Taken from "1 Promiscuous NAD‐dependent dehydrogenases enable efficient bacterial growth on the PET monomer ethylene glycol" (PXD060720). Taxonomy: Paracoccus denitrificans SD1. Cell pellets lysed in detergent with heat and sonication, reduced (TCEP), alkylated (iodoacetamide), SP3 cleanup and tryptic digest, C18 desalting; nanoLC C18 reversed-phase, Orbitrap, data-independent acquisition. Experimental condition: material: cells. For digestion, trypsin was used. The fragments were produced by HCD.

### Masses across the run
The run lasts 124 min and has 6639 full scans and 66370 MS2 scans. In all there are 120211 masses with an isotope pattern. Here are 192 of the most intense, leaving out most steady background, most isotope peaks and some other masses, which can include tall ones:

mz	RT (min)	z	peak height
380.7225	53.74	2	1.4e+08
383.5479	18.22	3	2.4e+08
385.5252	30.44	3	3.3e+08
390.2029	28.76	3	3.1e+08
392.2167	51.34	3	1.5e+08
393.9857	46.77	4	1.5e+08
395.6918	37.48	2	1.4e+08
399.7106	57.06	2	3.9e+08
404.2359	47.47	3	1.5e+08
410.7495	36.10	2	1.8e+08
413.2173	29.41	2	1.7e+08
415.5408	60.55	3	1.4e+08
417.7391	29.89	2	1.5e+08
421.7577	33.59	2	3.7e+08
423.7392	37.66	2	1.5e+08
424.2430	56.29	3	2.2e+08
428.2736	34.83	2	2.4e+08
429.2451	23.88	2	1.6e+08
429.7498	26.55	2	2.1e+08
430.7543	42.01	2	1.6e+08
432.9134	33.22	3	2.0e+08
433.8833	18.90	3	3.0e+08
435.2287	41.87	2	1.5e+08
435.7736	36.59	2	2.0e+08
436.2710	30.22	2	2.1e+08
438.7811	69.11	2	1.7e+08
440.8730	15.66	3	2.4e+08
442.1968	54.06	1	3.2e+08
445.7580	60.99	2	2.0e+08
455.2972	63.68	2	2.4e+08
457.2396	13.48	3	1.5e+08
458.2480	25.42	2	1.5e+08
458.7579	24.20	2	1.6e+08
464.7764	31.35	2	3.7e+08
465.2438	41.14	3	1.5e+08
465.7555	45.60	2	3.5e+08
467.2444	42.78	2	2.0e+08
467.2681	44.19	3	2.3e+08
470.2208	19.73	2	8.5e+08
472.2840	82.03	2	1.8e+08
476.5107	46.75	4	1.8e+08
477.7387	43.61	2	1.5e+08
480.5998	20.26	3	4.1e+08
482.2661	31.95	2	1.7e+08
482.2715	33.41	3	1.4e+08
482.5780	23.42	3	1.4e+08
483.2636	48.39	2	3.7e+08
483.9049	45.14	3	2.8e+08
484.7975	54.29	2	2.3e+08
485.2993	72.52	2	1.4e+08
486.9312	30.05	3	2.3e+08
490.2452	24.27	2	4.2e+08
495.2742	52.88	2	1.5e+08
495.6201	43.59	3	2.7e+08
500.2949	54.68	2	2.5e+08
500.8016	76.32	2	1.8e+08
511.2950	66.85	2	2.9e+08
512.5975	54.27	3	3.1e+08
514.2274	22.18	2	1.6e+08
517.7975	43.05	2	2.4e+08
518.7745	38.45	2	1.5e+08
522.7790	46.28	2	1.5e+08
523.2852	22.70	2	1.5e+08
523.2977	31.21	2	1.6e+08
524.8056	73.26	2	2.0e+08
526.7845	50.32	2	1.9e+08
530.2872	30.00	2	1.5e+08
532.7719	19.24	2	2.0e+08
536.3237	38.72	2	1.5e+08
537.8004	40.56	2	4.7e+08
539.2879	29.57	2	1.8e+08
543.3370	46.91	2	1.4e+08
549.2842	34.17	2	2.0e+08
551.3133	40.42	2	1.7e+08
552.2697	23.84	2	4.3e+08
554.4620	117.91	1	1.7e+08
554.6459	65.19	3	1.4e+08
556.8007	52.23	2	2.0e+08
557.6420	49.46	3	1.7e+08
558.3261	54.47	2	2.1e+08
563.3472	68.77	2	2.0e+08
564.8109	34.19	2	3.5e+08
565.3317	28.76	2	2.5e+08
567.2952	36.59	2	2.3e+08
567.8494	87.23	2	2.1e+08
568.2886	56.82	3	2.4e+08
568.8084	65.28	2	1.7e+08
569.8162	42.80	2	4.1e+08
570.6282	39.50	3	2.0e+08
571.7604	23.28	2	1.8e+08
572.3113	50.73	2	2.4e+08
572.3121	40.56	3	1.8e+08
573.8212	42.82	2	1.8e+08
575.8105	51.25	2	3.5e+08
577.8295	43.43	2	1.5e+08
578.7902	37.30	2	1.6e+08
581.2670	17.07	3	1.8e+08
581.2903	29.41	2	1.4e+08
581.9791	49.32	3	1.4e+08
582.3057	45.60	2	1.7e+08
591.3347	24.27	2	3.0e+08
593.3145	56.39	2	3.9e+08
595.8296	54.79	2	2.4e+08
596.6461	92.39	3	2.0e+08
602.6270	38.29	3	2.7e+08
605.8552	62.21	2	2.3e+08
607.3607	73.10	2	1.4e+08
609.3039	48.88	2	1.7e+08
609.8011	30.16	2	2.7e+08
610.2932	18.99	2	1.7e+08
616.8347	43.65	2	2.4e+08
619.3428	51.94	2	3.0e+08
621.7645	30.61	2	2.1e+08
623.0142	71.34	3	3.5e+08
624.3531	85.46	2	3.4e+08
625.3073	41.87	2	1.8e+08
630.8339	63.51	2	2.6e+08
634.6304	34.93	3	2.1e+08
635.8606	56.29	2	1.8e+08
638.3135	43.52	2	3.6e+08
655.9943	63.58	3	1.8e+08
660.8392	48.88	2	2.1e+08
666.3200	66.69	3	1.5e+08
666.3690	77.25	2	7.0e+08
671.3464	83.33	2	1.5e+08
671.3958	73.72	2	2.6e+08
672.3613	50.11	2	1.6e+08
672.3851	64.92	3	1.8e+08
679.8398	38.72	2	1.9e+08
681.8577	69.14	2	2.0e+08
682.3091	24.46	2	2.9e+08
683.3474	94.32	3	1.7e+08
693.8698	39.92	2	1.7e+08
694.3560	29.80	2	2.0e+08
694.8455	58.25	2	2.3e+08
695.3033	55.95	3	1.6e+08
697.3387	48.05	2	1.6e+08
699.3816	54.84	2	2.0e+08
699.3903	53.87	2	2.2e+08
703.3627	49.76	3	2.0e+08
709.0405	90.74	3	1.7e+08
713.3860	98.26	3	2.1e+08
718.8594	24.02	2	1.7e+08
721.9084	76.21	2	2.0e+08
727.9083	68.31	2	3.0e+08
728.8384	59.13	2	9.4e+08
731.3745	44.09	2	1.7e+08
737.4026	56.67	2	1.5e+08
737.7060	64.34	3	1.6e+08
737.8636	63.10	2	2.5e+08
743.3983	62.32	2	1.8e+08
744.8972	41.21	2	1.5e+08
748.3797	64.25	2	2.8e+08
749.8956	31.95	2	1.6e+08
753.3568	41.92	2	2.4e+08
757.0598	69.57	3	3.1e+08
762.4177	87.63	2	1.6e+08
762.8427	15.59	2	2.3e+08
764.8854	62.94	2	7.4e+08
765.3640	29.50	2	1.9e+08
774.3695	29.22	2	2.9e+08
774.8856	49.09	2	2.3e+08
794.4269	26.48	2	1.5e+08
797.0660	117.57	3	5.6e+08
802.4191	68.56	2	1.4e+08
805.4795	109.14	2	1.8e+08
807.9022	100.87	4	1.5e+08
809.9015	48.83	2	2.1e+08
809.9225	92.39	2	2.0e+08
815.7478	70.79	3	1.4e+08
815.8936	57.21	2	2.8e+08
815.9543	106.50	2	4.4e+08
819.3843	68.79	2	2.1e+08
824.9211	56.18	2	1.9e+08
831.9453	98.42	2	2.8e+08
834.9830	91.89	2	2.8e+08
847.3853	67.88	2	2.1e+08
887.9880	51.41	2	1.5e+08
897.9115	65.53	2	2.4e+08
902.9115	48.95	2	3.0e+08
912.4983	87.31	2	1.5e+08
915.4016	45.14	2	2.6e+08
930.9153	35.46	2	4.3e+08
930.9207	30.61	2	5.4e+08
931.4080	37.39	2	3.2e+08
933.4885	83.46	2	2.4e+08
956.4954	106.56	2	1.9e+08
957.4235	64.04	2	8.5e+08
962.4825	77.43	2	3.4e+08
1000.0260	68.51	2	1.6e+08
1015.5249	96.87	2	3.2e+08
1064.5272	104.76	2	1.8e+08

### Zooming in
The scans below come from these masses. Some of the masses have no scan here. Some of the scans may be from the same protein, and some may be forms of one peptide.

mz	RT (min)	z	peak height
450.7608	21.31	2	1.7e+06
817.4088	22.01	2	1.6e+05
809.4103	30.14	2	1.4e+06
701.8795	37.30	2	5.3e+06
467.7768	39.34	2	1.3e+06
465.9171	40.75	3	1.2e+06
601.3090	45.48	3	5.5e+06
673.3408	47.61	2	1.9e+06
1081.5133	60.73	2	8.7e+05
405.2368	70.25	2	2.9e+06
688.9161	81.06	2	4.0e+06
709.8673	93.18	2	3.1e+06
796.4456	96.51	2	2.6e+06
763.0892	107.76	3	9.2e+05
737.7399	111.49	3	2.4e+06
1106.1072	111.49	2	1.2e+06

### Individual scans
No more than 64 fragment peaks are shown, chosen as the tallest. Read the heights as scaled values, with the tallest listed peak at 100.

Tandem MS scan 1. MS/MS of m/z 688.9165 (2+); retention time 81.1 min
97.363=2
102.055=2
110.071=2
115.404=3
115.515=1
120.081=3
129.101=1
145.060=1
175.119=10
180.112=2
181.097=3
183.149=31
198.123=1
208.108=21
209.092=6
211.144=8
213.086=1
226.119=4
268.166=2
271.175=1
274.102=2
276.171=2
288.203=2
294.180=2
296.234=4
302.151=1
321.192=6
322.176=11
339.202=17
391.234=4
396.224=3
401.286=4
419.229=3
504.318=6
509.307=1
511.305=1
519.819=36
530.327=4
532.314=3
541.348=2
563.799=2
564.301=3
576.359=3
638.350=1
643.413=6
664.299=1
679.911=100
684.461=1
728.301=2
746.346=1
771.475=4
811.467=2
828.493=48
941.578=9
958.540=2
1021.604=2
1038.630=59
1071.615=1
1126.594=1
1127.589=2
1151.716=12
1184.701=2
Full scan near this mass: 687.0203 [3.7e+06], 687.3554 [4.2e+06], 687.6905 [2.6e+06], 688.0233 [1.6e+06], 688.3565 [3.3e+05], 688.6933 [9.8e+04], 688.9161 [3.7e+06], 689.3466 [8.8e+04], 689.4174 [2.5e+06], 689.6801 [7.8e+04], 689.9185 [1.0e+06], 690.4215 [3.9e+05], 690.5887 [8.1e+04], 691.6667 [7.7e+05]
Best match: QPIPIGQLELIR
P(correct): 99%
Runners-up: none close
Labelled peaks:
97.363=2 ?
102.055=2 immonium E
110.071=2 ?
115.404=3 ?
115.515=1 ?
120.081=3 ?
129.101=1 ?
145.060=1 ?
175.119=10 y1
180.112=2 ?
181.097=3 ?
183.149=31 internal PI-CO
198.123=1 a2
208.108=21 b2-H2O
209.092=6 b2-NH3
211.144=8 internal PI
213.086=1 ?
226.119=4 b2
268.166=2 internal PIG
271.175=1 y2-NH3
274.102=2 ?
276.171=2 ?
288.203=2 y2
294.180=2 ?
296.234=4 ?
302.151=1 ?
321.192=6 b3-H2O
322.176=11 b3-NH3
339.202=17 b3
391.234=4 ?
396.224=3 internal PIGQ
401.286=4 y3
419.229=3 b4-NH3
504.318=6 ?
509.307=1 internal PIGQL
511.305=1 y9-NH3(2+)
519.819=36 y9(2+)
530.327=4 y4
532.314=3 b5-NH3
541.348=2 ?
563.799=2 ?
564.301=3 ?
576.359=3 y10(2+)
638.350=1 internal PIGQLE
643.413=6 y5
664.299=1 ?
679.911=100 precursor-H2O(2+)
684.461=1 ?
728.301=2 ?
746.346=1 ?
771.475=4 y6
811.467=2 y7-NH3
828.493=48 y7
941.578=9 y8
958.540=2 b9-H2O
1021.604=2 y9-NH3
1038.630=59 y9
1071.615=1 b10-H2O
1126.594=1 ?
1127.589=2 ?
1151.716=12 y10
1184.701=2 b11-H2O

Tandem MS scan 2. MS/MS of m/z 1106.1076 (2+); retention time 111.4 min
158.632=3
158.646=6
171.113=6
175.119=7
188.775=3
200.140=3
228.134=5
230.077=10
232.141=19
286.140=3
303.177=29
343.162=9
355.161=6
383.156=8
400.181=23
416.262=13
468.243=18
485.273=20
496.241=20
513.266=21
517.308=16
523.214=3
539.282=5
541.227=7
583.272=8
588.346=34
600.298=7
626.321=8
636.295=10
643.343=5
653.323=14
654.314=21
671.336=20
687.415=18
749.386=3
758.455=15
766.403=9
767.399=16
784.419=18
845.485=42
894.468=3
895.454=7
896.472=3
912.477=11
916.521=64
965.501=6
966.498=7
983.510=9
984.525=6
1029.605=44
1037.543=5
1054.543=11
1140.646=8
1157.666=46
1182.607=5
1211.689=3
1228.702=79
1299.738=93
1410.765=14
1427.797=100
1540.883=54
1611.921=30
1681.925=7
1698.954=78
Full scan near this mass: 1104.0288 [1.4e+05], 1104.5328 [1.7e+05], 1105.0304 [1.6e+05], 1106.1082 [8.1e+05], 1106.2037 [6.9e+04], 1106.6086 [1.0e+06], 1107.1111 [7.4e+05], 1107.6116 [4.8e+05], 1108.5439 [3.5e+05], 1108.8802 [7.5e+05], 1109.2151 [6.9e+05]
Best match: GLDNISALQAAQLASAVATLAGR
P(correct): 99%
Runners-up: none close
Labelled peaks:
158.632=3 ?
158.646=6 ?
171.113=6 b2
175.119=7 y1
188.775=3 ?
200.140=3 internal NI-CO
228.134=5 internal NI
230.077=10 internal DN
232.141=19 y2
286.140=3 b3
303.177=29 y3
343.162=9 internal LDN
355.161=6 ?
383.156=8 b4-NH3
400.181=23 b4
416.262=13 y4
468.243=18 ?
485.273=20 a5
496.241=20 b5-NH3
513.266=21 b5
517.308=16 y5
523.214=3 ?
539.282=5 ?
541.227=7 ?
583.272=8 b6-NH3
588.346=34 y6
600.298=7 b6
626.321=8 ?
636.295=10 ?
643.343=5 a7
653.323=14 b7-H2O
654.314=21 b7-NH3
671.336=20 b7
687.415=18 y7
749.386=3 ?
758.455=15 y8
766.403=9 b8-H2O
767.399=16 b8-NH3
784.419=18 b8
845.485=42 y9
894.468=3 b9-H2O
895.454=7 b9-NH3
896.472=3 ?
912.477=11 b9
916.521=64 y10
965.501=6 b10-H2O
966.498=7 b10-NH3
983.510=9 b10
984.525=6 ?
1029.605=44 y11
1037.543=5 ?
1054.543=11 b11
1140.646=8 y12-NH3
1157.666=46 y12
1182.607=5 b12
1211.689=3 ?
1228.702=79 y13
1299.738=93 y14
1410.765=14 y15-NH3
1427.797=100 y15
1540.883=54 y16
1611.921=30 y17
1681.925=7 y18-NH3
1698.954=78 y18

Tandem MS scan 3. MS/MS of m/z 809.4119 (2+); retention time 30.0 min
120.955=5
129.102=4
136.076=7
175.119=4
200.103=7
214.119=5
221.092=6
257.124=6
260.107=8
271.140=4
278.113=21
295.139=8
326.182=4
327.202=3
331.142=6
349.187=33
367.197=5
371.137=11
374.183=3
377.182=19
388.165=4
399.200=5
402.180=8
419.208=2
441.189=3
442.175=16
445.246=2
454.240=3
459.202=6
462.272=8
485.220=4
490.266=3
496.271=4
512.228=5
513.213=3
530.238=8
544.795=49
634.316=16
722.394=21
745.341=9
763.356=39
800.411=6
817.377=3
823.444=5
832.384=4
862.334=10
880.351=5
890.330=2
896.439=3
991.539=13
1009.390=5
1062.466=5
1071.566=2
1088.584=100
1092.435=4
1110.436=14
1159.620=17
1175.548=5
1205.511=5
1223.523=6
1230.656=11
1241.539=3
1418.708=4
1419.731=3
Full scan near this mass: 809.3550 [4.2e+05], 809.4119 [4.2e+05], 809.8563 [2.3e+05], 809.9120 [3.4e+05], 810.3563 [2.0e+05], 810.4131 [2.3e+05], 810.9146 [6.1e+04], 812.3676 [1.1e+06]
Best match: QAGMAAPPATPPANPAR
P(correct): 99%
Runners-up: none close
Labelled peaks:
120.955=5 ?
129.102=4 ?
136.076=7 ?
175.119=4 y1
200.103=7 b2
214.119=5 ?
221.092=6 ?
257.124=6 b3
260.107=8 internal AGM
271.140=4 ?
278.113=21 ?
295.139=8 ?
326.182=4 y3-NH3
327.202=3 ?
331.142=6 internal AGMA
349.187=33 ?
367.197=5 internal PPAT
371.137=11 b4-NH3
374.183=3 ?
377.182=19 ?
388.165=4 b4
399.200=5 ?
402.180=8 ?
419.208=2 ?
441.189=3 b5-H2O
442.175=16 b5-NH3
445.246=2 ?
454.240=3 ?
459.202=6 b5
462.272=8 ?
485.220=4 ?
490.266=3 ?
496.271=4 y10(2+)
512.228=5 b6-H2O
513.213=3 b6-NH3
530.238=8 b6
544.795=49 y11(2+)
634.316=16 ?
722.394=21 y7
745.341=9 ?
763.356=39 ?
800.411=6 precursor-H2O(2+)
817.377=3 ?
823.444=5 y8
832.384=4 ?
862.334=10 ?
880.351=5 ?
890.330=2 ?
896.439=3 ?
991.539=13 y10
1009.390=5 ?
1062.466=5 ?
1071.566=2 y11-NH3
1088.584=100 y11
1092.435=4 ?
1110.436=14 ?
1159.620=17 y12
1175.548=5 ?
1205.511=5 ?
1223.523=6 ?
1230.656=11 y13
1241.539=3 ?
1418.708=4 y15
1419.731=3 ?

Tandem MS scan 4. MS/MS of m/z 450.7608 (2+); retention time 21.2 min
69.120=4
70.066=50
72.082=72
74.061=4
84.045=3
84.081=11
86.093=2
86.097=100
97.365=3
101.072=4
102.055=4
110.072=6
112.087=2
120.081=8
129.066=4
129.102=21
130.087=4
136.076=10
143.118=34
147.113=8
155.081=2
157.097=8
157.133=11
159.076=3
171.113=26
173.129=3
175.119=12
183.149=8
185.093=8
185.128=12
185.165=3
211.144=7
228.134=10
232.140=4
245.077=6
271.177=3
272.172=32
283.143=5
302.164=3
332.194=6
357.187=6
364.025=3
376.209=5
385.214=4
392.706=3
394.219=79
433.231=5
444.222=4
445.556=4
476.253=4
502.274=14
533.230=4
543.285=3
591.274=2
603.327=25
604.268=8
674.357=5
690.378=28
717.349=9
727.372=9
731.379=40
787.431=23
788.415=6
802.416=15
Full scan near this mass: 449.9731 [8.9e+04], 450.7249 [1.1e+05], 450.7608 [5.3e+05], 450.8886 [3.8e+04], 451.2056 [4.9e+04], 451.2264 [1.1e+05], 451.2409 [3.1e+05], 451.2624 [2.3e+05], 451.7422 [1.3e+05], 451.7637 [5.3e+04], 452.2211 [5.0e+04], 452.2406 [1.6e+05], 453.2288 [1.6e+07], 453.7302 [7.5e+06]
Best match: IPSTGLGGAK
P(correct): 90%
Runners-up: none close
Labelled peaks:
69.120=4 ?
70.066=50 immonium P
72.082=72 ?
74.061=4 immonium T
84.045=3 ?
84.081=11 immonium K-NH3
86.093=2 ?
86.097=100 immonium L/I
97.365=3 ?
101.072=4 ?
102.055=4 ?
110.072=6 ?
112.087=2 ?
120.081=8 ?
129.066=4 ?
129.102=21 y1-H2O
130.087=4 y1-NH3
136.076=10 ?
143.118=34 ?
147.113=8 y1
155.081=2 ?
157.097=8 ?
157.133=11 ?
159.076=3 ?
171.113=26 ?
173.129=3 ?
175.119=12 ?
183.149=8 a2
185.093=8 ?
185.128=12 ?
185.165=3 ?
211.144=7 b2
228.134=10 internal GLG
232.140=4 ?
245.077=6 ?
271.177=3 ?
272.172=32 ?
283.143=5 ?
302.164=3 ?
332.194=6 y4
357.187=6 ?
364.025=3 ?
376.209=5 ?
385.214=4 y9-H2O(2+)
392.706=3 ?
394.219=79 y9(2+)
433.231=5 ?
444.222=4 ?
445.556=4 ?
476.253=4 ?
502.274=14 ?
533.230=4 ?
543.285=3 ?
591.274=2 ?
603.327=25 ?
604.268=8 ?
674.357=5 ?
690.378=28 y8
717.349=9 ?
727.372=9 ?
731.379=40 ?
787.431=23 y9
788.415=6 ?
802.416=15 ?

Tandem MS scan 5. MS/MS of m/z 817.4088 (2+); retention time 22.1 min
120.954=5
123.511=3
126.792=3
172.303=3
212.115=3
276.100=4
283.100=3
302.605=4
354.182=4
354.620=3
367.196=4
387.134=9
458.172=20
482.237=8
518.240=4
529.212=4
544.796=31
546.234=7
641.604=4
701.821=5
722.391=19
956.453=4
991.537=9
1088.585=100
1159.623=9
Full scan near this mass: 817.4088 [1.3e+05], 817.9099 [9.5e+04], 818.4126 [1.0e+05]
Relative to scan 3, this peptide measures about 15.99 Da heavier. Shared peaks include that scan's y7, y10, y11, y11(2+) and y12. Shifted by that mass: scan 3's b6 to 546.234.
Best match: QAGM[+15.9949]AAPPATPPANPAR
P(correct): 90%
Runners-up: none close
Labelled peaks:
120.954=5 ?
123.511=3 ?
126.792=3 ?
172.303=3 ?
212.115=3 ?
276.100=4 internal AGM[+15.9949]
283.100=3 ?
302.605=4 ?
354.182=4 ?
354.620=3 ?
367.196=4 internal PPAT
387.134=9 b4-NH3
458.172=20 b5-NH3
482.237=8 b6-CH4SO
518.240=4 a6
529.212=4 b6-NH3
544.796=31 y11(2+)
546.234=7 b6
641.604=4 ?
701.821=5 ?
722.391=19 y7
956.453=4 ?
991.537=9 y10
1088.585=100 y11
1159.623=9 y12

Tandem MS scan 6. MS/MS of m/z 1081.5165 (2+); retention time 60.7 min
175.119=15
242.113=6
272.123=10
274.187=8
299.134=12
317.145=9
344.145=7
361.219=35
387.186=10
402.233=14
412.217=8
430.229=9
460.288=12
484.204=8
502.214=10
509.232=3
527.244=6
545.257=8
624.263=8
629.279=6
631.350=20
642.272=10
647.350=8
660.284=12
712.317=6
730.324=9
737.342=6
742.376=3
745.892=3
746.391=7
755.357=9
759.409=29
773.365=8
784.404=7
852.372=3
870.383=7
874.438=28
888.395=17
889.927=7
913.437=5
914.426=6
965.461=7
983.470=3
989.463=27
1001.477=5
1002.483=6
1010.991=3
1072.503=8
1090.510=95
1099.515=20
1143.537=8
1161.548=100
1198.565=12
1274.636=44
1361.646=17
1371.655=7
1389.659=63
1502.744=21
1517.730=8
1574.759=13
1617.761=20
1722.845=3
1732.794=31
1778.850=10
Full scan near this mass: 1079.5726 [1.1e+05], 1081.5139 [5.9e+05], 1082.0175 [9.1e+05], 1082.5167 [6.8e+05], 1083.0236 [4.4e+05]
Best match: ASTGLDDLDLATDDQGNVSVR
P(correct): 99%
Runners-up: none close
Labelled peaks:
175.119=15 y1
242.113=6 b3-H2O
272.123=10 ?
274.187=8 y2
299.134=12 b4-H2O
317.145=9 b4
344.145=7 internal LDD
361.219=35 y3
387.186=10 internal TGLD
402.233=14 a5
412.217=8 b5-H2O
430.229=9 b5
460.288=12 y4
484.204=8 ?
502.214=10 ?
509.232=3 ?
527.244=6 b6-H2O
545.257=8 b6
624.263=8 ?
629.279=6 ?
631.350=20 y6
642.272=10 b7-H2O
647.350=8 ?
660.284=12 b7
712.317=6 ?
730.324=9 ?
737.342=6 ?
742.376=3 ?
745.892=3 ?
746.391=7 ?
755.357=9 b8-H2O
759.409=29 y7
773.365=8 b8
784.404=7 ?
852.372=3 ?
870.383=7 b9-H2O
874.438=28 y8
888.395=17 b9
889.927=7 ?
913.437=5 ?
914.426=6 ?
965.461=7 ?
983.470=3 b10-H2O
989.463=27 y9
1001.477=5 b10
1002.483=6 y19(2+)
1010.991=3 ?
1072.503=8 ?
1090.510=95 y10
1099.515=20 ?
1143.537=8 y11-H2O
1161.548=100 y11
1198.565=12 ?
1274.636=44 y12
1361.646=17 ?
1371.655=7 y13-H2O
1389.659=63 y13
1502.744=21 y14
1517.730=8 ?
1574.759=13 ?
1617.761=20 y15
1722.845=3 ?
1732.794=31 y16
1778.850=10 ?

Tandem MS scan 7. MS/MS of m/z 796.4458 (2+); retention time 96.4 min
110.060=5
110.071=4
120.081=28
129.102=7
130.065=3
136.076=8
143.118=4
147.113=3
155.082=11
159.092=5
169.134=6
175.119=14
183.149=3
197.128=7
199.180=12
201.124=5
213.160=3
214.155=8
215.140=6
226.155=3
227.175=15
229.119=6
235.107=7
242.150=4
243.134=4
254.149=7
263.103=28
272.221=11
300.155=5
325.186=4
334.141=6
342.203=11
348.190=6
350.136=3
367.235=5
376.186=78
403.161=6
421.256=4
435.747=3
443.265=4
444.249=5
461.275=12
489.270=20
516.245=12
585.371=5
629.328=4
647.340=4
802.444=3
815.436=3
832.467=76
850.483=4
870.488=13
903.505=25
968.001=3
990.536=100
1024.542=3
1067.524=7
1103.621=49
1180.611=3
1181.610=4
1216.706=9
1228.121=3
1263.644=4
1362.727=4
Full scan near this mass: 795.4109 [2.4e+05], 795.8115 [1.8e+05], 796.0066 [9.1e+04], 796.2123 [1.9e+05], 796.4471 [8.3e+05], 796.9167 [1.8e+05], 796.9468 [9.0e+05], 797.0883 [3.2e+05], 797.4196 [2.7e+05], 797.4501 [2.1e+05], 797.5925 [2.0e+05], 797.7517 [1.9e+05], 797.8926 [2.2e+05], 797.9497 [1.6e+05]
Best match: FDLLISAPSQVFVR
P(correct): 99%
Runners-up: none close
Labelled peaks:
110.060=5 ?
110.071=4 ?
120.081=28 immonium F
129.102=7 ?
130.065=3 ?
136.076=8 ?
143.118=4 ?
147.113=3 ?
155.082=11 ?
159.092=5 ?
169.134=6 ?
175.119=14 y1
183.149=3 ?
197.128=7 ?
199.180=12 internal LL-CO
201.124=5 internal IS
213.160=3 ?
214.155=8 ?
215.140=6 ?
226.155=3 ?
227.175=15 internal LL
229.119=6 internal DL
235.107=7 a2
242.150=4 ?
243.134=4 ?
254.149=7 ?
263.103=28 b2
272.221=11 ?
300.155=5 ?
325.186=4 ?
334.141=6 ?
342.203=11 internal DLL
348.190=6 a3
350.136=3 ?
367.235=5 ?
376.186=78 b3
403.161=6 ?
421.256=4 y3
435.747=3 ?
443.265=4 ?
444.249=5 ?
461.275=12 a4
489.270=20 b4
516.245=12 ?
585.371=5 ?
629.328=4 ?
647.340=4 ?
802.444=3 ?
815.436=3 y7-NH3
832.467=76 y7
850.483=4 ?
870.488=13 ?
903.505=25 y8
968.001=3 ?
990.536=100 y9
1024.542=3 ?
1067.524=7 ?
1103.621=49 y10
1180.611=3 ?
1181.610=4 ?
1216.706=9 y11
1228.121=3 ?
1263.644=4 ?
1362.727=4 ?

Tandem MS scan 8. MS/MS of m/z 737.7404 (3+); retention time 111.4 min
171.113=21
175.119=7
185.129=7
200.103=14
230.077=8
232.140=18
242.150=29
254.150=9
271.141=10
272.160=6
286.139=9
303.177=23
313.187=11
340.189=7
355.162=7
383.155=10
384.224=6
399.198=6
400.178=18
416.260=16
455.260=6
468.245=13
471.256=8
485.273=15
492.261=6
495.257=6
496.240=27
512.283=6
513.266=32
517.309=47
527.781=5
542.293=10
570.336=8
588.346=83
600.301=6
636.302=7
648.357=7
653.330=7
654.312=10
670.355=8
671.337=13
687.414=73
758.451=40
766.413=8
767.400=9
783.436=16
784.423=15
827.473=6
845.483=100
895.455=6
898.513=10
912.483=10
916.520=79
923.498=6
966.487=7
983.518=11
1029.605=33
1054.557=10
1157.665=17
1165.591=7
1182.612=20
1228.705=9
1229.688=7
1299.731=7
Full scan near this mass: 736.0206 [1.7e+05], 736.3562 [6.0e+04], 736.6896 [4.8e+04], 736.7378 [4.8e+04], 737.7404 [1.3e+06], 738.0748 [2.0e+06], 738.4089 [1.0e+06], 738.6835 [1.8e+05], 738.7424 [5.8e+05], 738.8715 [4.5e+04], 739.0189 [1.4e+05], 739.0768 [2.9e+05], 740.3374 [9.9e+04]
The same neutral mass as scan 2, in a different charge state and at about the same time. Recurring here: scan 2's y7, y8, y9, y10, y11, y12, y13 and y14.
Best match: GLDNISALQAAQLASAVATLAGR
P(correct): 99%
Runners-up: none close
Labelled peaks:
171.113=21 b2
175.119=7 y1
185.129=7 internal AL
200.103=14 internal QA
230.077=8 internal DN
232.140=18 y2
242.150=29 internal LQ
254.150=9 internal ISA-H2O
271.141=10 internal QAA
272.160=6 internal ISA
286.139=9 b3
303.177=23 y3
313.187=11 internal ALQ
340.189=7 ?
355.162=7 ?
383.155=10 b4-NH3
384.224=6 internal ALQA
399.198=6 internal QAAQ
400.178=18 b4
416.260=16 y4
455.260=6 ?
468.245=13 ?
471.256=8 ?
485.273=15 a5
492.261=6 ?
495.257=6 b5-H2O
496.240=27 b5-NH3
512.283=6 ?
513.266=32 b5
517.309=47 y5
527.781=5 ?
542.293=10 ?
570.336=8 y6-H2O
588.346=83 y6
600.301=6 b6
636.302=7 ?
648.357=7 ?
653.330=7 b7-H2O
654.312=10 b7-NH3
670.355=8 ?
671.337=13 b7
687.414=73 y7
758.451=40 y8
766.413=8 b8-H2O
767.400=9 b8-NH3
783.436=16 ?
784.423=15 b8
827.473=6 y9-H2O
845.483=100 y9
895.455=6 b9-NH3
898.513=10 y10-H2O
912.483=10 b9
916.520=79 y10
923.498=6 ?
966.487=7 b10-NH3
983.518=11 b10
1029.605=33 y11
1054.557=10 b11
1157.665=17 y12
1165.591=7 b12-NH3
1182.612=20 b12
1228.705=9 y13
1229.688=7 ?
1299.731=7 y14

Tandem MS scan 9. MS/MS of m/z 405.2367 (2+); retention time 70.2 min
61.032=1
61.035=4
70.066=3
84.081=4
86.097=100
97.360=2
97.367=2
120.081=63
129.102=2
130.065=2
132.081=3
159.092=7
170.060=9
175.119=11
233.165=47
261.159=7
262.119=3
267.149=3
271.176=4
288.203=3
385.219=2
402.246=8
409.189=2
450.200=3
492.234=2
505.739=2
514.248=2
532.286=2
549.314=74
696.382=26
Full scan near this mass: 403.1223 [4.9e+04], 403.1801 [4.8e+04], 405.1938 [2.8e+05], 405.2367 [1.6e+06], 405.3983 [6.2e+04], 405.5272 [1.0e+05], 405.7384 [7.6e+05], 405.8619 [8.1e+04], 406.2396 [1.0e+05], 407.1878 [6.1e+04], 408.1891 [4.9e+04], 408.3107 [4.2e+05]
Best match: LFLGFGR
P(correct): 75%
Runners-up: none close
Labelled peaks:
61.032=1 ?
61.035=4 ?
70.066=3 ?
84.081=4 ?
86.097=100 immonium L/I
97.360=2 ?
97.367=2 ?
120.081=63 immonium F
129.102=2 ?
130.065=2 ?
132.081=3 ?
159.092=7 ?
170.060=9 ?
175.119=11 y1
233.165=47 a2
261.159=7 b2
262.119=3 internal GFG
267.149=3 ?
271.176=4 ?
288.203=3 ?
385.219=2 ?
402.246=8 ?
409.189=2 ?
450.200=3 ?
492.234=2 ?
505.739=2 ?
514.248=2 ?
532.286=2 y5-NH3
549.314=74 y5
696.382=26 y6

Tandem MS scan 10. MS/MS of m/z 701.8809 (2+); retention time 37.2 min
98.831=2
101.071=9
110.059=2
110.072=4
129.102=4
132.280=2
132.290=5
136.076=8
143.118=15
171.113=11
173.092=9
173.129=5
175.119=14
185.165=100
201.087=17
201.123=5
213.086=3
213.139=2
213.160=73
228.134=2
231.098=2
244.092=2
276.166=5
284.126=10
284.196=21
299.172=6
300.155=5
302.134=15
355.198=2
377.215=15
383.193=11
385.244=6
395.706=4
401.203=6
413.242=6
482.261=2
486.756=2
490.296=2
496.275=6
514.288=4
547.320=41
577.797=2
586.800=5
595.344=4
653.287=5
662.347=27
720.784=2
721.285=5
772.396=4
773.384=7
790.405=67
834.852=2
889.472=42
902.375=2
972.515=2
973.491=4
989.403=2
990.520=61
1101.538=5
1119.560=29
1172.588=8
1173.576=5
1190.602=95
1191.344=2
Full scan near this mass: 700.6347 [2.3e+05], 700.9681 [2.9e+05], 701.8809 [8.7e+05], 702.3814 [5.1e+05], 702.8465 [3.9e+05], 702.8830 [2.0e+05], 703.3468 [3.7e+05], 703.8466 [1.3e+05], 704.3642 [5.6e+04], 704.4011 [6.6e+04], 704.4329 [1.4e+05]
Best match: LVAETVQDGITTR
P(correct): 99%
Runners-up: none close
Labelled peaks:
98.831=2 ?
101.071=9 immonium Q
110.059=2 ?
110.072=4 ?
129.102=4 ?
132.280=2 ?
132.290=5 ?
136.076=8 ?
143.118=15 internal VA-CO
171.113=11 internal VA
173.092=9 internal AE-CO
173.129=5 internal TV-CO
175.119=14 y1
185.165=100 a2
201.087=17 internal AE
201.123=5 internal TV
213.086=3 internal ET-H2O
213.139=2 ?
213.160=73 b2
228.134=2 internal VQ
231.098=2 internal ET
244.092=2 internal QD
276.166=5 y2
284.126=10 internal AET-H2O
284.196=21 b3
299.172=6 ?
300.155=5 internal VAE
302.134=15 internal AET
355.198=2 ?
377.215=15 y3
383.193=11 ?
385.244=6 a4
395.706=4 y7(2+)
401.203=6 internal VAET
413.242=6 b4
482.261=2 ?
486.756=2 y9-H2O(2+)
490.296=2 y4
496.275=6 b5-H2O
514.288=4 b5
547.320=41 y5
577.797=2 ?
586.800=5 y11-H2O(2+)
595.344=4 b6-H2O
653.287=5 ?
662.347=27 y6
720.784=2 ?
721.285=5 ?
772.396=4 y7-H2O
773.384=7 y7-NH3
790.405=67 y7
834.852=2 ?
889.472=42 y8
902.375=2 ?
972.515=2 y9-H2O
973.491=4 y9-NH3
989.403=2 ?
990.520=61 y9
1101.538=5 ?
1119.560=29 y10
1172.588=8 y11-H2O
1173.576=5 y11-NH3
1190.602=95 y11
1191.344=2 ?

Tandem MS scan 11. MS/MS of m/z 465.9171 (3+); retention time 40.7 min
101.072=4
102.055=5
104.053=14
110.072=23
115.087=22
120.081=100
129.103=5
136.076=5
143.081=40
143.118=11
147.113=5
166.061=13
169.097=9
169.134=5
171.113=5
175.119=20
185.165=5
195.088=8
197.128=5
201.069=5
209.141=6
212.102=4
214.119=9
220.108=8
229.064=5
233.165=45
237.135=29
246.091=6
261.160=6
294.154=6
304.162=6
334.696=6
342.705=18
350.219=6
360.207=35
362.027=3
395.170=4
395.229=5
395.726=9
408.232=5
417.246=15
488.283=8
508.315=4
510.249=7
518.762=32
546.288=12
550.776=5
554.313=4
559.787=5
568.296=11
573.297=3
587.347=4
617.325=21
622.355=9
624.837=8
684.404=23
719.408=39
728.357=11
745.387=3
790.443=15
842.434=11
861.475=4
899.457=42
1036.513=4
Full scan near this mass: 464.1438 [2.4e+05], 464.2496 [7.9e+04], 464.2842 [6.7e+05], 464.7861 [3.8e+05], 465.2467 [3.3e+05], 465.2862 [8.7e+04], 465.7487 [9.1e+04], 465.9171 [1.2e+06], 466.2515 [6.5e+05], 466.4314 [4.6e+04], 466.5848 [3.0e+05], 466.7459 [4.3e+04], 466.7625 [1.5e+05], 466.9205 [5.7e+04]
Best match: FIVHGPQAELER
P(correct): 99%
Runners-up: none close
Labelled peaks:
101.072=4 immonium Q
102.055=5 immonium E
104.053=14 ?
110.072=23 immonium H
115.087=22 ?
120.081=100 immonium F
129.103=5 ?
136.076=5 ?
143.081=40 ?
143.118=11 ?
147.113=5 ?
166.061=13 ?
169.097=9 ?
169.134=5 ?
171.113=5 ?
175.119=20 y1
185.165=5 ?
195.088=8 internal HG
197.128=5 ?
201.069=5 ?
209.141=6 internal VH-CO
212.102=4 ?
214.119=9 ?
220.108=8 ?
229.064=5 ?
233.165=45 a2
237.135=29 internal VH
246.091=6 ?
261.160=6 b2
294.154=6 internal VHG
304.162=6 y2
334.696=6 ?
342.705=18 ?
350.219=6 internal IVH
360.207=35 ?
362.027=3 ?
395.170=4 ?
395.229=5 ?
395.726=9 ?
408.232=5 ?
417.246=15 y3
488.283=8 ?
508.315=4 ?
510.249=7 y9-NH3(2+)
518.762=32 y9(2+)
546.288=12 y4
550.776=5 ?
554.313=4 b5
559.787=5 y10-NH3(2+)
568.296=11 y10(2+)
573.297=3 ?
587.347=4 ?
617.325=21 y5
622.355=9 ?
624.837=8 y11(2+)
684.404=23 ?
719.408=39 ?
728.357=11 y6-NH3
745.387=3 y6
790.443=15 ?
842.434=11 y7
861.475=4 ?
899.457=42 y8
1036.513=4 y9

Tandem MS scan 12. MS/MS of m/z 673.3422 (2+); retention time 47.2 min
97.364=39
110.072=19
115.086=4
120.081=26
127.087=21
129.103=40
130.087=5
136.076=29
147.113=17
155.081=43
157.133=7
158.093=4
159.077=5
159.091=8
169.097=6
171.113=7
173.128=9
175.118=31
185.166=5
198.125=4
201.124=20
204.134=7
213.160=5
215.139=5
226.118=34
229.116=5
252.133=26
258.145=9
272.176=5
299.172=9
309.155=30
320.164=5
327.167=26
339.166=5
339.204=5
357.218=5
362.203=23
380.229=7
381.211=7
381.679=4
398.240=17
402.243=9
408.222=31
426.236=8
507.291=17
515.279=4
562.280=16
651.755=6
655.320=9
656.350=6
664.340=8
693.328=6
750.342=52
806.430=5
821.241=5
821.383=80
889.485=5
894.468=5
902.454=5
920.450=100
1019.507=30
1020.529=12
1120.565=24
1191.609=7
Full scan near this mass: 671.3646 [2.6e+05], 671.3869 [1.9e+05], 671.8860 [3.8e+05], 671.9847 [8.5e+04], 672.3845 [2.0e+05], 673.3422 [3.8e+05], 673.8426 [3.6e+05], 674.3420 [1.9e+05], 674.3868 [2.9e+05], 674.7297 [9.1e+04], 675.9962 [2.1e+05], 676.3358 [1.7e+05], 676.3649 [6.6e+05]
Best match: GPATVVAGMAESAGK
P(correct): 99%
Runners-up: none close
Labelled peaks:
97.364=39 ?
110.072=19 ?
115.086=4 ?
120.081=26 ?
127.087=21 a2
129.103=40 y1-H2O
130.087=5 y1-NH3
136.076=29 ?
147.113=17 y1
155.081=43 b2
157.133=7 ?
158.093=4 ?
159.077=5 internal SA
159.091=8 ?
169.097=6 internal PA
171.113=7 internal VA
173.128=9 internal TV-CO
175.118=31 ?
185.166=5 ?
198.125=4 a3
201.124=20 internal TV
204.134=7 y2
213.160=5 ?
215.139=5 ?
226.118=34 b3
229.116=5 ?
252.133=26 ?
258.145=9 y3-NH3
272.176=5 ?
299.172=9 a4
309.155=30 b4-H2O
320.164=5 ?
327.167=26 b4
339.166=5 ?
339.204=5 ?
357.218=5 ?
362.203=23 y4
380.229=7 ?
381.211=7 ?
381.679=4 ?
398.240=17 a5
402.243=9 ?
408.222=31 b5-H2O
426.236=8 b5
507.291=17 b6-H2O
515.279=4 ?
562.280=16 y6
651.755=6 ?
655.320=9 ?
656.350=6 ?
664.340=8 precursor-H2O(2+)
693.328=6 y7
750.342=52 y8
806.430=5 ?
821.241=5 ?
821.383=80 y9
889.485=5 ?
894.468=5 ?
902.454=5 ?
920.450=100 y10
1019.507=30 y11
1020.529=12 ?
1120.565=24 y12
1191.609=7 y13

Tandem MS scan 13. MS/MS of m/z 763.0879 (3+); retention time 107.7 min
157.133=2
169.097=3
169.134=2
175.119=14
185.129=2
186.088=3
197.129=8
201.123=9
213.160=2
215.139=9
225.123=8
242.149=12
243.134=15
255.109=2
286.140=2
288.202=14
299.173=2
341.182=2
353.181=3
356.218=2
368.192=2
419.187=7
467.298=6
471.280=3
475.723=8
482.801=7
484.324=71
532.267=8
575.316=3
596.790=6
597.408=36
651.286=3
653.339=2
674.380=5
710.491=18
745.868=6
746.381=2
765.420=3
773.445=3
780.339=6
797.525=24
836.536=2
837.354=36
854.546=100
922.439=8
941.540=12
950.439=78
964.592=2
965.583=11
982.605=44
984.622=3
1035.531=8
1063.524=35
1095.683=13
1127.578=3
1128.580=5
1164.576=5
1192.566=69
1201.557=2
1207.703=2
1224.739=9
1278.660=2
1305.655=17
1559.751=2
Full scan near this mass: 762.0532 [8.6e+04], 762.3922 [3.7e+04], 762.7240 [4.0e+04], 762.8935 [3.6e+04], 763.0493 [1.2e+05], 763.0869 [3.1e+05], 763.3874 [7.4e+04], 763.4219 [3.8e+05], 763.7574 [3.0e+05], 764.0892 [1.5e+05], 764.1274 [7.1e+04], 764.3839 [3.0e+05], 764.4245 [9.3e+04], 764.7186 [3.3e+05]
Best match: RFDMTEGLIELQGSLIPVIR
P(correct): 99%
Runners-up: none close
Labelled peaks:
157.133=2 ?
169.097=3 ?
169.134=2 internal PV-CO
175.119=14 y1
185.129=2 ?
186.088=3 internal QG
197.129=8 internal PV
201.123=9 internal SL
213.160=2 internal VI
215.139=9 internal IE-CO
225.123=8 internal IE-H2O
242.149=12 internal LQ
243.134=15 internal IE
255.109=2 ?
286.140=2 ?
288.202=14 y2
299.173=2 internal LQG
341.182=2 ?
353.181=3 ?
356.218=2 internal LIE
368.192=2 ?
419.187=7 b7(2+)
467.298=6 y4-NH3
471.280=3 ?
475.723=8 b8(2+)
482.801=7 y9-H2O(2+)
484.324=71 y4
532.267=8 b9(2+)
575.316=3 ?
596.790=6 b10(2+)
597.408=36 y5
651.286=3 b5
653.339=2 ?
674.380=5 ?
710.491=18 y6
745.868=6 b13(2+)
746.381=2 ?
765.420=3 ?
773.445=3 ?
780.339=6 b6
797.525=24 y7
836.536=2 y8-H2O
837.354=36 b7
854.546=100 y8
922.439=8 a8
941.540=12 ?
950.439=78 b8
964.592=2 y9-H2O
965.583=11 y9-NH3
982.605=44 y9
984.622=3 ?
1035.531=8 a9
1063.524=35 b9
1095.683=13 y10
1127.578=3 ?
1128.580=5 ?
1164.576=5 a10
1192.566=69 b10
1201.557=2 ?
1207.703=2 y11-NH3
1224.739=9 y11
1278.660=2 ?
1305.655=17 b11
1559.751=2 b14-H2O

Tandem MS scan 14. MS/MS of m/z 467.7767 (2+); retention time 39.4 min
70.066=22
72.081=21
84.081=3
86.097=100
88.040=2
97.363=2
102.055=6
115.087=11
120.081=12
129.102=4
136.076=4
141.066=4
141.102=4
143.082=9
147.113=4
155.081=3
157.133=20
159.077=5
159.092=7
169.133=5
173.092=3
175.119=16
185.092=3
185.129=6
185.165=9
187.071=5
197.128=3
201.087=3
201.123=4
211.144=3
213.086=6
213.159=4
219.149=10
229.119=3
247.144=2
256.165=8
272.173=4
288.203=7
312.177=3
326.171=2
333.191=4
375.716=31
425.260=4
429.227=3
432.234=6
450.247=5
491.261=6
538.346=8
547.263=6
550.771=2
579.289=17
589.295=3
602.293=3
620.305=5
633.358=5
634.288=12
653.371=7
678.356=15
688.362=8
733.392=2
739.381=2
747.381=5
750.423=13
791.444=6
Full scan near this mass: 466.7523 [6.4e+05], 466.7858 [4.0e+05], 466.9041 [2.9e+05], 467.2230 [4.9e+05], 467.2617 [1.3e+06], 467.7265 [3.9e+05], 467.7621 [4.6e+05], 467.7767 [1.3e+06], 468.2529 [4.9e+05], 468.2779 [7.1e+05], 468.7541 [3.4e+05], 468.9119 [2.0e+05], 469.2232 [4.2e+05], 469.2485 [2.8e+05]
Best match: AIPDIIHR
P(correct): 80%
Runners-up: ALPDILHR, 20%
Labelled peaks (first sequence):
70.066=22 immonium P
72.081=21 ?
84.081=3 ?
86.097=100 immonium L/I
88.040=2 immonium D
97.363=2 ?
102.055=6 ?
115.087=11 ?
120.081=12 ?
129.102=4 ?
136.076=4 ?
141.066=4 ?
141.102=4 ?
143.082=9 ?
147.113=4 ?
155.081=3 ?
157.133=20 a2
159.077=5 ?
159.092=7 ?
169.133=5 ?
173.092=3 ?
175.119=16 y1
185.092=3 internal PD-CO
185.129=6 b2
185.165=9 ?
187.071=5 ?
197.128=3 ?
201.087=3 ?
201.123=4 internal DI-CO
211.144=3 internal IP
213.086=6 internal PD
213.159=4 ?
219.149=10 ?
229.119=3 internal DI
247.144=2 ?
256.165=8 ?
272.173=4 ?
288.203=7 ?
312.177=3 y2
326.171=2 internal IPD
333.191=4 ?
375.716=31 y6(2+)
425.260=4 y3
429.227=3 ?
432.234=6 ?
450.247=5 ?
491.261=6 ?
538.346=8 y4
547.263=6 ?
550.771=2 ?
579.289=17 ?
589.295=3 ?
602.293=3 ?
620.305=5 ?
633.358=5 ?
634.288=12 ?
653.371=7 y5
678.356=15 ?
688.362=8 ?
733.392=2 y6-NH3
739.381=2 ?
747.381=5 ?
750.423=13 y6
791.444=6 ?
Likely also present: AALVEFQR, 2+, precursor 467.26. Ions: 143.082 [b2], 256.165 [b3], 450.247 [y3], 579.289 [y4], 678.356 [y5], 791.444 [y6]

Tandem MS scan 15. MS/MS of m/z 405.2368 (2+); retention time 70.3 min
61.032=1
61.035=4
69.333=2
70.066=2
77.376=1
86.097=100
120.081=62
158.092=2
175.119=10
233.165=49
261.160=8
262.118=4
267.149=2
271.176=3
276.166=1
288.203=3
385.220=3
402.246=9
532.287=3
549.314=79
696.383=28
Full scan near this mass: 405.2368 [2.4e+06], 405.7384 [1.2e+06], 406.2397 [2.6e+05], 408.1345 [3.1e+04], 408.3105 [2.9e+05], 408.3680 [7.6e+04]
Best match: LFLGFGR
P(correct): 85%
Runners-up: none close
Labelled peaks:
61.032=1 ?
61.035=4 ?
69.333=2 ?
70.066=2 ?
77.376=1 ?
86.097=100 immonium L/I
120.081=62 immonium F
158.092=2 y1-NH3
175.119=10 y1
233.165=49 a2
261.160=8 b2
262.118=4 internal GFG
267.149=2 ?
271.176=3 ?
276.166=1 ?
288.203=3 ?
385.220=3 ?
402.246=9 ?
532.287=3 y5-NH3
549.314=79 y5
696.383=28 y6

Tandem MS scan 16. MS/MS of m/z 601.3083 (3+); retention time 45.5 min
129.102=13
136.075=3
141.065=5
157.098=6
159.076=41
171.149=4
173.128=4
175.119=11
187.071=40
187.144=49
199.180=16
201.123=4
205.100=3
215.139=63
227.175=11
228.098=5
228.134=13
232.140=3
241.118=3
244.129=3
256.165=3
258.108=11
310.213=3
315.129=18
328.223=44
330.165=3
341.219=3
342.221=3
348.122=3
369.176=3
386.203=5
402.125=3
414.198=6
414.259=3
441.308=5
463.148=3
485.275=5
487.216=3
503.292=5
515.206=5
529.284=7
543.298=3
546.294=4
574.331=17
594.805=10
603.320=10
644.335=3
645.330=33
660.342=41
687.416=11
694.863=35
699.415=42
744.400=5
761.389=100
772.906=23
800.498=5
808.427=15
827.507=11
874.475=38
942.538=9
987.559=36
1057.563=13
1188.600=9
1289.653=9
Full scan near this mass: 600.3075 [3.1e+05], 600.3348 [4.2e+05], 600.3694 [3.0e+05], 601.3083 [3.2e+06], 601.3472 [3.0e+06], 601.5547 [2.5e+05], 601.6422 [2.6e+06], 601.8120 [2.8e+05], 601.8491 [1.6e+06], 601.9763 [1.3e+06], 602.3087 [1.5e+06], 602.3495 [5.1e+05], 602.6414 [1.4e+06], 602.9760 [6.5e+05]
Best match: DAAGVVTMDDKPSQVLR
P(correct): 99%
Runners-up: none close
Labelled peaks:
129.102=13 ?
136.075=3 ?
141.065=5 ?
157.098=6 ?
159.076=41 a2
171.149=4 ?
173.128=4 ?
175.119=11 y1
187.071=40 b2
187.144=49 ?
199.180=16 ?
201.123=4 ?
205.100=3 ?
215.139=63 ?
227.175=11 ?
228.098=5 ?
228.134=13 internal AGV
232.140=3 ?
241.118=3 ?
244.129=3 ?
256.165=3 internal GVV
258.108=11 b3
310.213=3 ?
315.129=18 b4
328.223=44 ?
330.165=3 ?
341.219=3 internal QVL
342.221=3 ?
348.122=3 internal TMD
369.176=3 ?
386.203=5 a5
402.125=3 ?
414.198=6 b5
414.259=3 y7(2+)
441.308=5 ?
463.148=3 internal TMDD
485.275=5 ?
487.216=3 ?
503.292=5 ?
515.206=5 ?
529.284=7 y9(2+)
543.298=3 ?
546.294=4 ?
574.331=17 ?
594.805=10 y10(2+)
603.320=10 ?
644.335=3 ?
645.330=33 y11(2+)
660.342=41 ?
687.416=11 ?
694.863=35 y12(2+)
699.415=42 y6
744.400=5 y13(2+)
761.389=100 ?
772.906=23 y14(2+)
800.498=5 ?
808.427=15 y15(2+)
827.507=11 y7
874.475=38 ?
942.538=9 y8
987.559=36 ?
1057.563=13 y9
1188.600=9 y10
1289.653=9 y11
Likely also present: TILITGGGSGIGR, 2+, precursor 601.35. Ions: 215.139 [b2], 232.140 [y2], 328.223 [b3], 441.308 [b4], 603.320 [y7], 660.342 [y8], 761.389 [y9], 874.475 [y10], 987.559 [y11]

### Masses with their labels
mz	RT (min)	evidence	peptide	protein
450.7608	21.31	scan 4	IPSTGLGGAK	Translocation and assembly module TamB C-terminal domain-containing protein (A1B5H1)
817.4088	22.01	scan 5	QAGM[+15.9949]AAPPATPPANPAR	Translocation and assembly module TamB C-terminal domain-containing protein (A1B5H1)
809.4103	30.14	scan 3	QAGMAAPPATPPANPAR	Translocation and assembly module TamB C-terminal domain-containing protein (A1B5H1)
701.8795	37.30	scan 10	LVAETVQDGITTR	Translocation and assembly module TamB C-terminal domain-containing protein (A1B5H1)
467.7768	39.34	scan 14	AIPDIIHR (I or L uncertain)	Translocation and assembly module TamB C-terminal domain-containing protein (A1B5H1)
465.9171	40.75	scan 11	FIVHGPQAELER	plsX
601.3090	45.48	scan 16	DAAGVVTMDDKPSQVLR	plsX
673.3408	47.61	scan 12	GPATVVAGMAESAGK	plsX
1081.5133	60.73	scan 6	ASTGLDDLDLATDDQGNVSVR	Translocation and assembly module TamB C-terminal domain-containing protein (A1B5H1)
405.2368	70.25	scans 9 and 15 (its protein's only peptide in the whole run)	LFLGFGR	Ethanolamine utilization protein, EutH (A1B809) (rests on one peptide)
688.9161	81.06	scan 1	QPIPIGQLELIR	Translocation and assembly module TamB C-terminal domain-containing protein (A1B5H1)
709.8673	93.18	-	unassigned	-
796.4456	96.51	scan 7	FDLLISAPSQVFVR	Translocation and assembly module TamB C-terminal domain-containing protein (A1B5H1)
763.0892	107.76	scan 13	RFDMTEGLIELQGSLIPVIR	Translocation and assembly module TamB C-terminal domain-containing protein (A1B5H1)
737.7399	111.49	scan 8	GLDNISALQAAQLASAVATLAGR	Translocation and assembly module TamB C-terminal domain-containing protein (A1B5H1)
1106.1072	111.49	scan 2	GLDNISALQAAQLASAVATLAGR	Translocation and assembly module TamB C-terminal domain-containing protein (A1B5H1)

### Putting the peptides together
- Scans 1, 2, 3, 4, 5, 6, 7, 8, 10, 13 and 14: 9 peptides of Translocation and assembly module TamB C-terminal domain-containing protein (Pden_2678, A1B5H1). These scans cover residues 1215-1232, 1257-1287, 1307-1318, 1327-1359, 1393-1415 and 1426-1446 of its 1501 residues.
- Scans 11, 12 and 16: 3 peptides of Phosphate acyltransferase (plsX, A1B363). These scans cover residues 31-45, 51-62 and 78-94 of its 370 residues.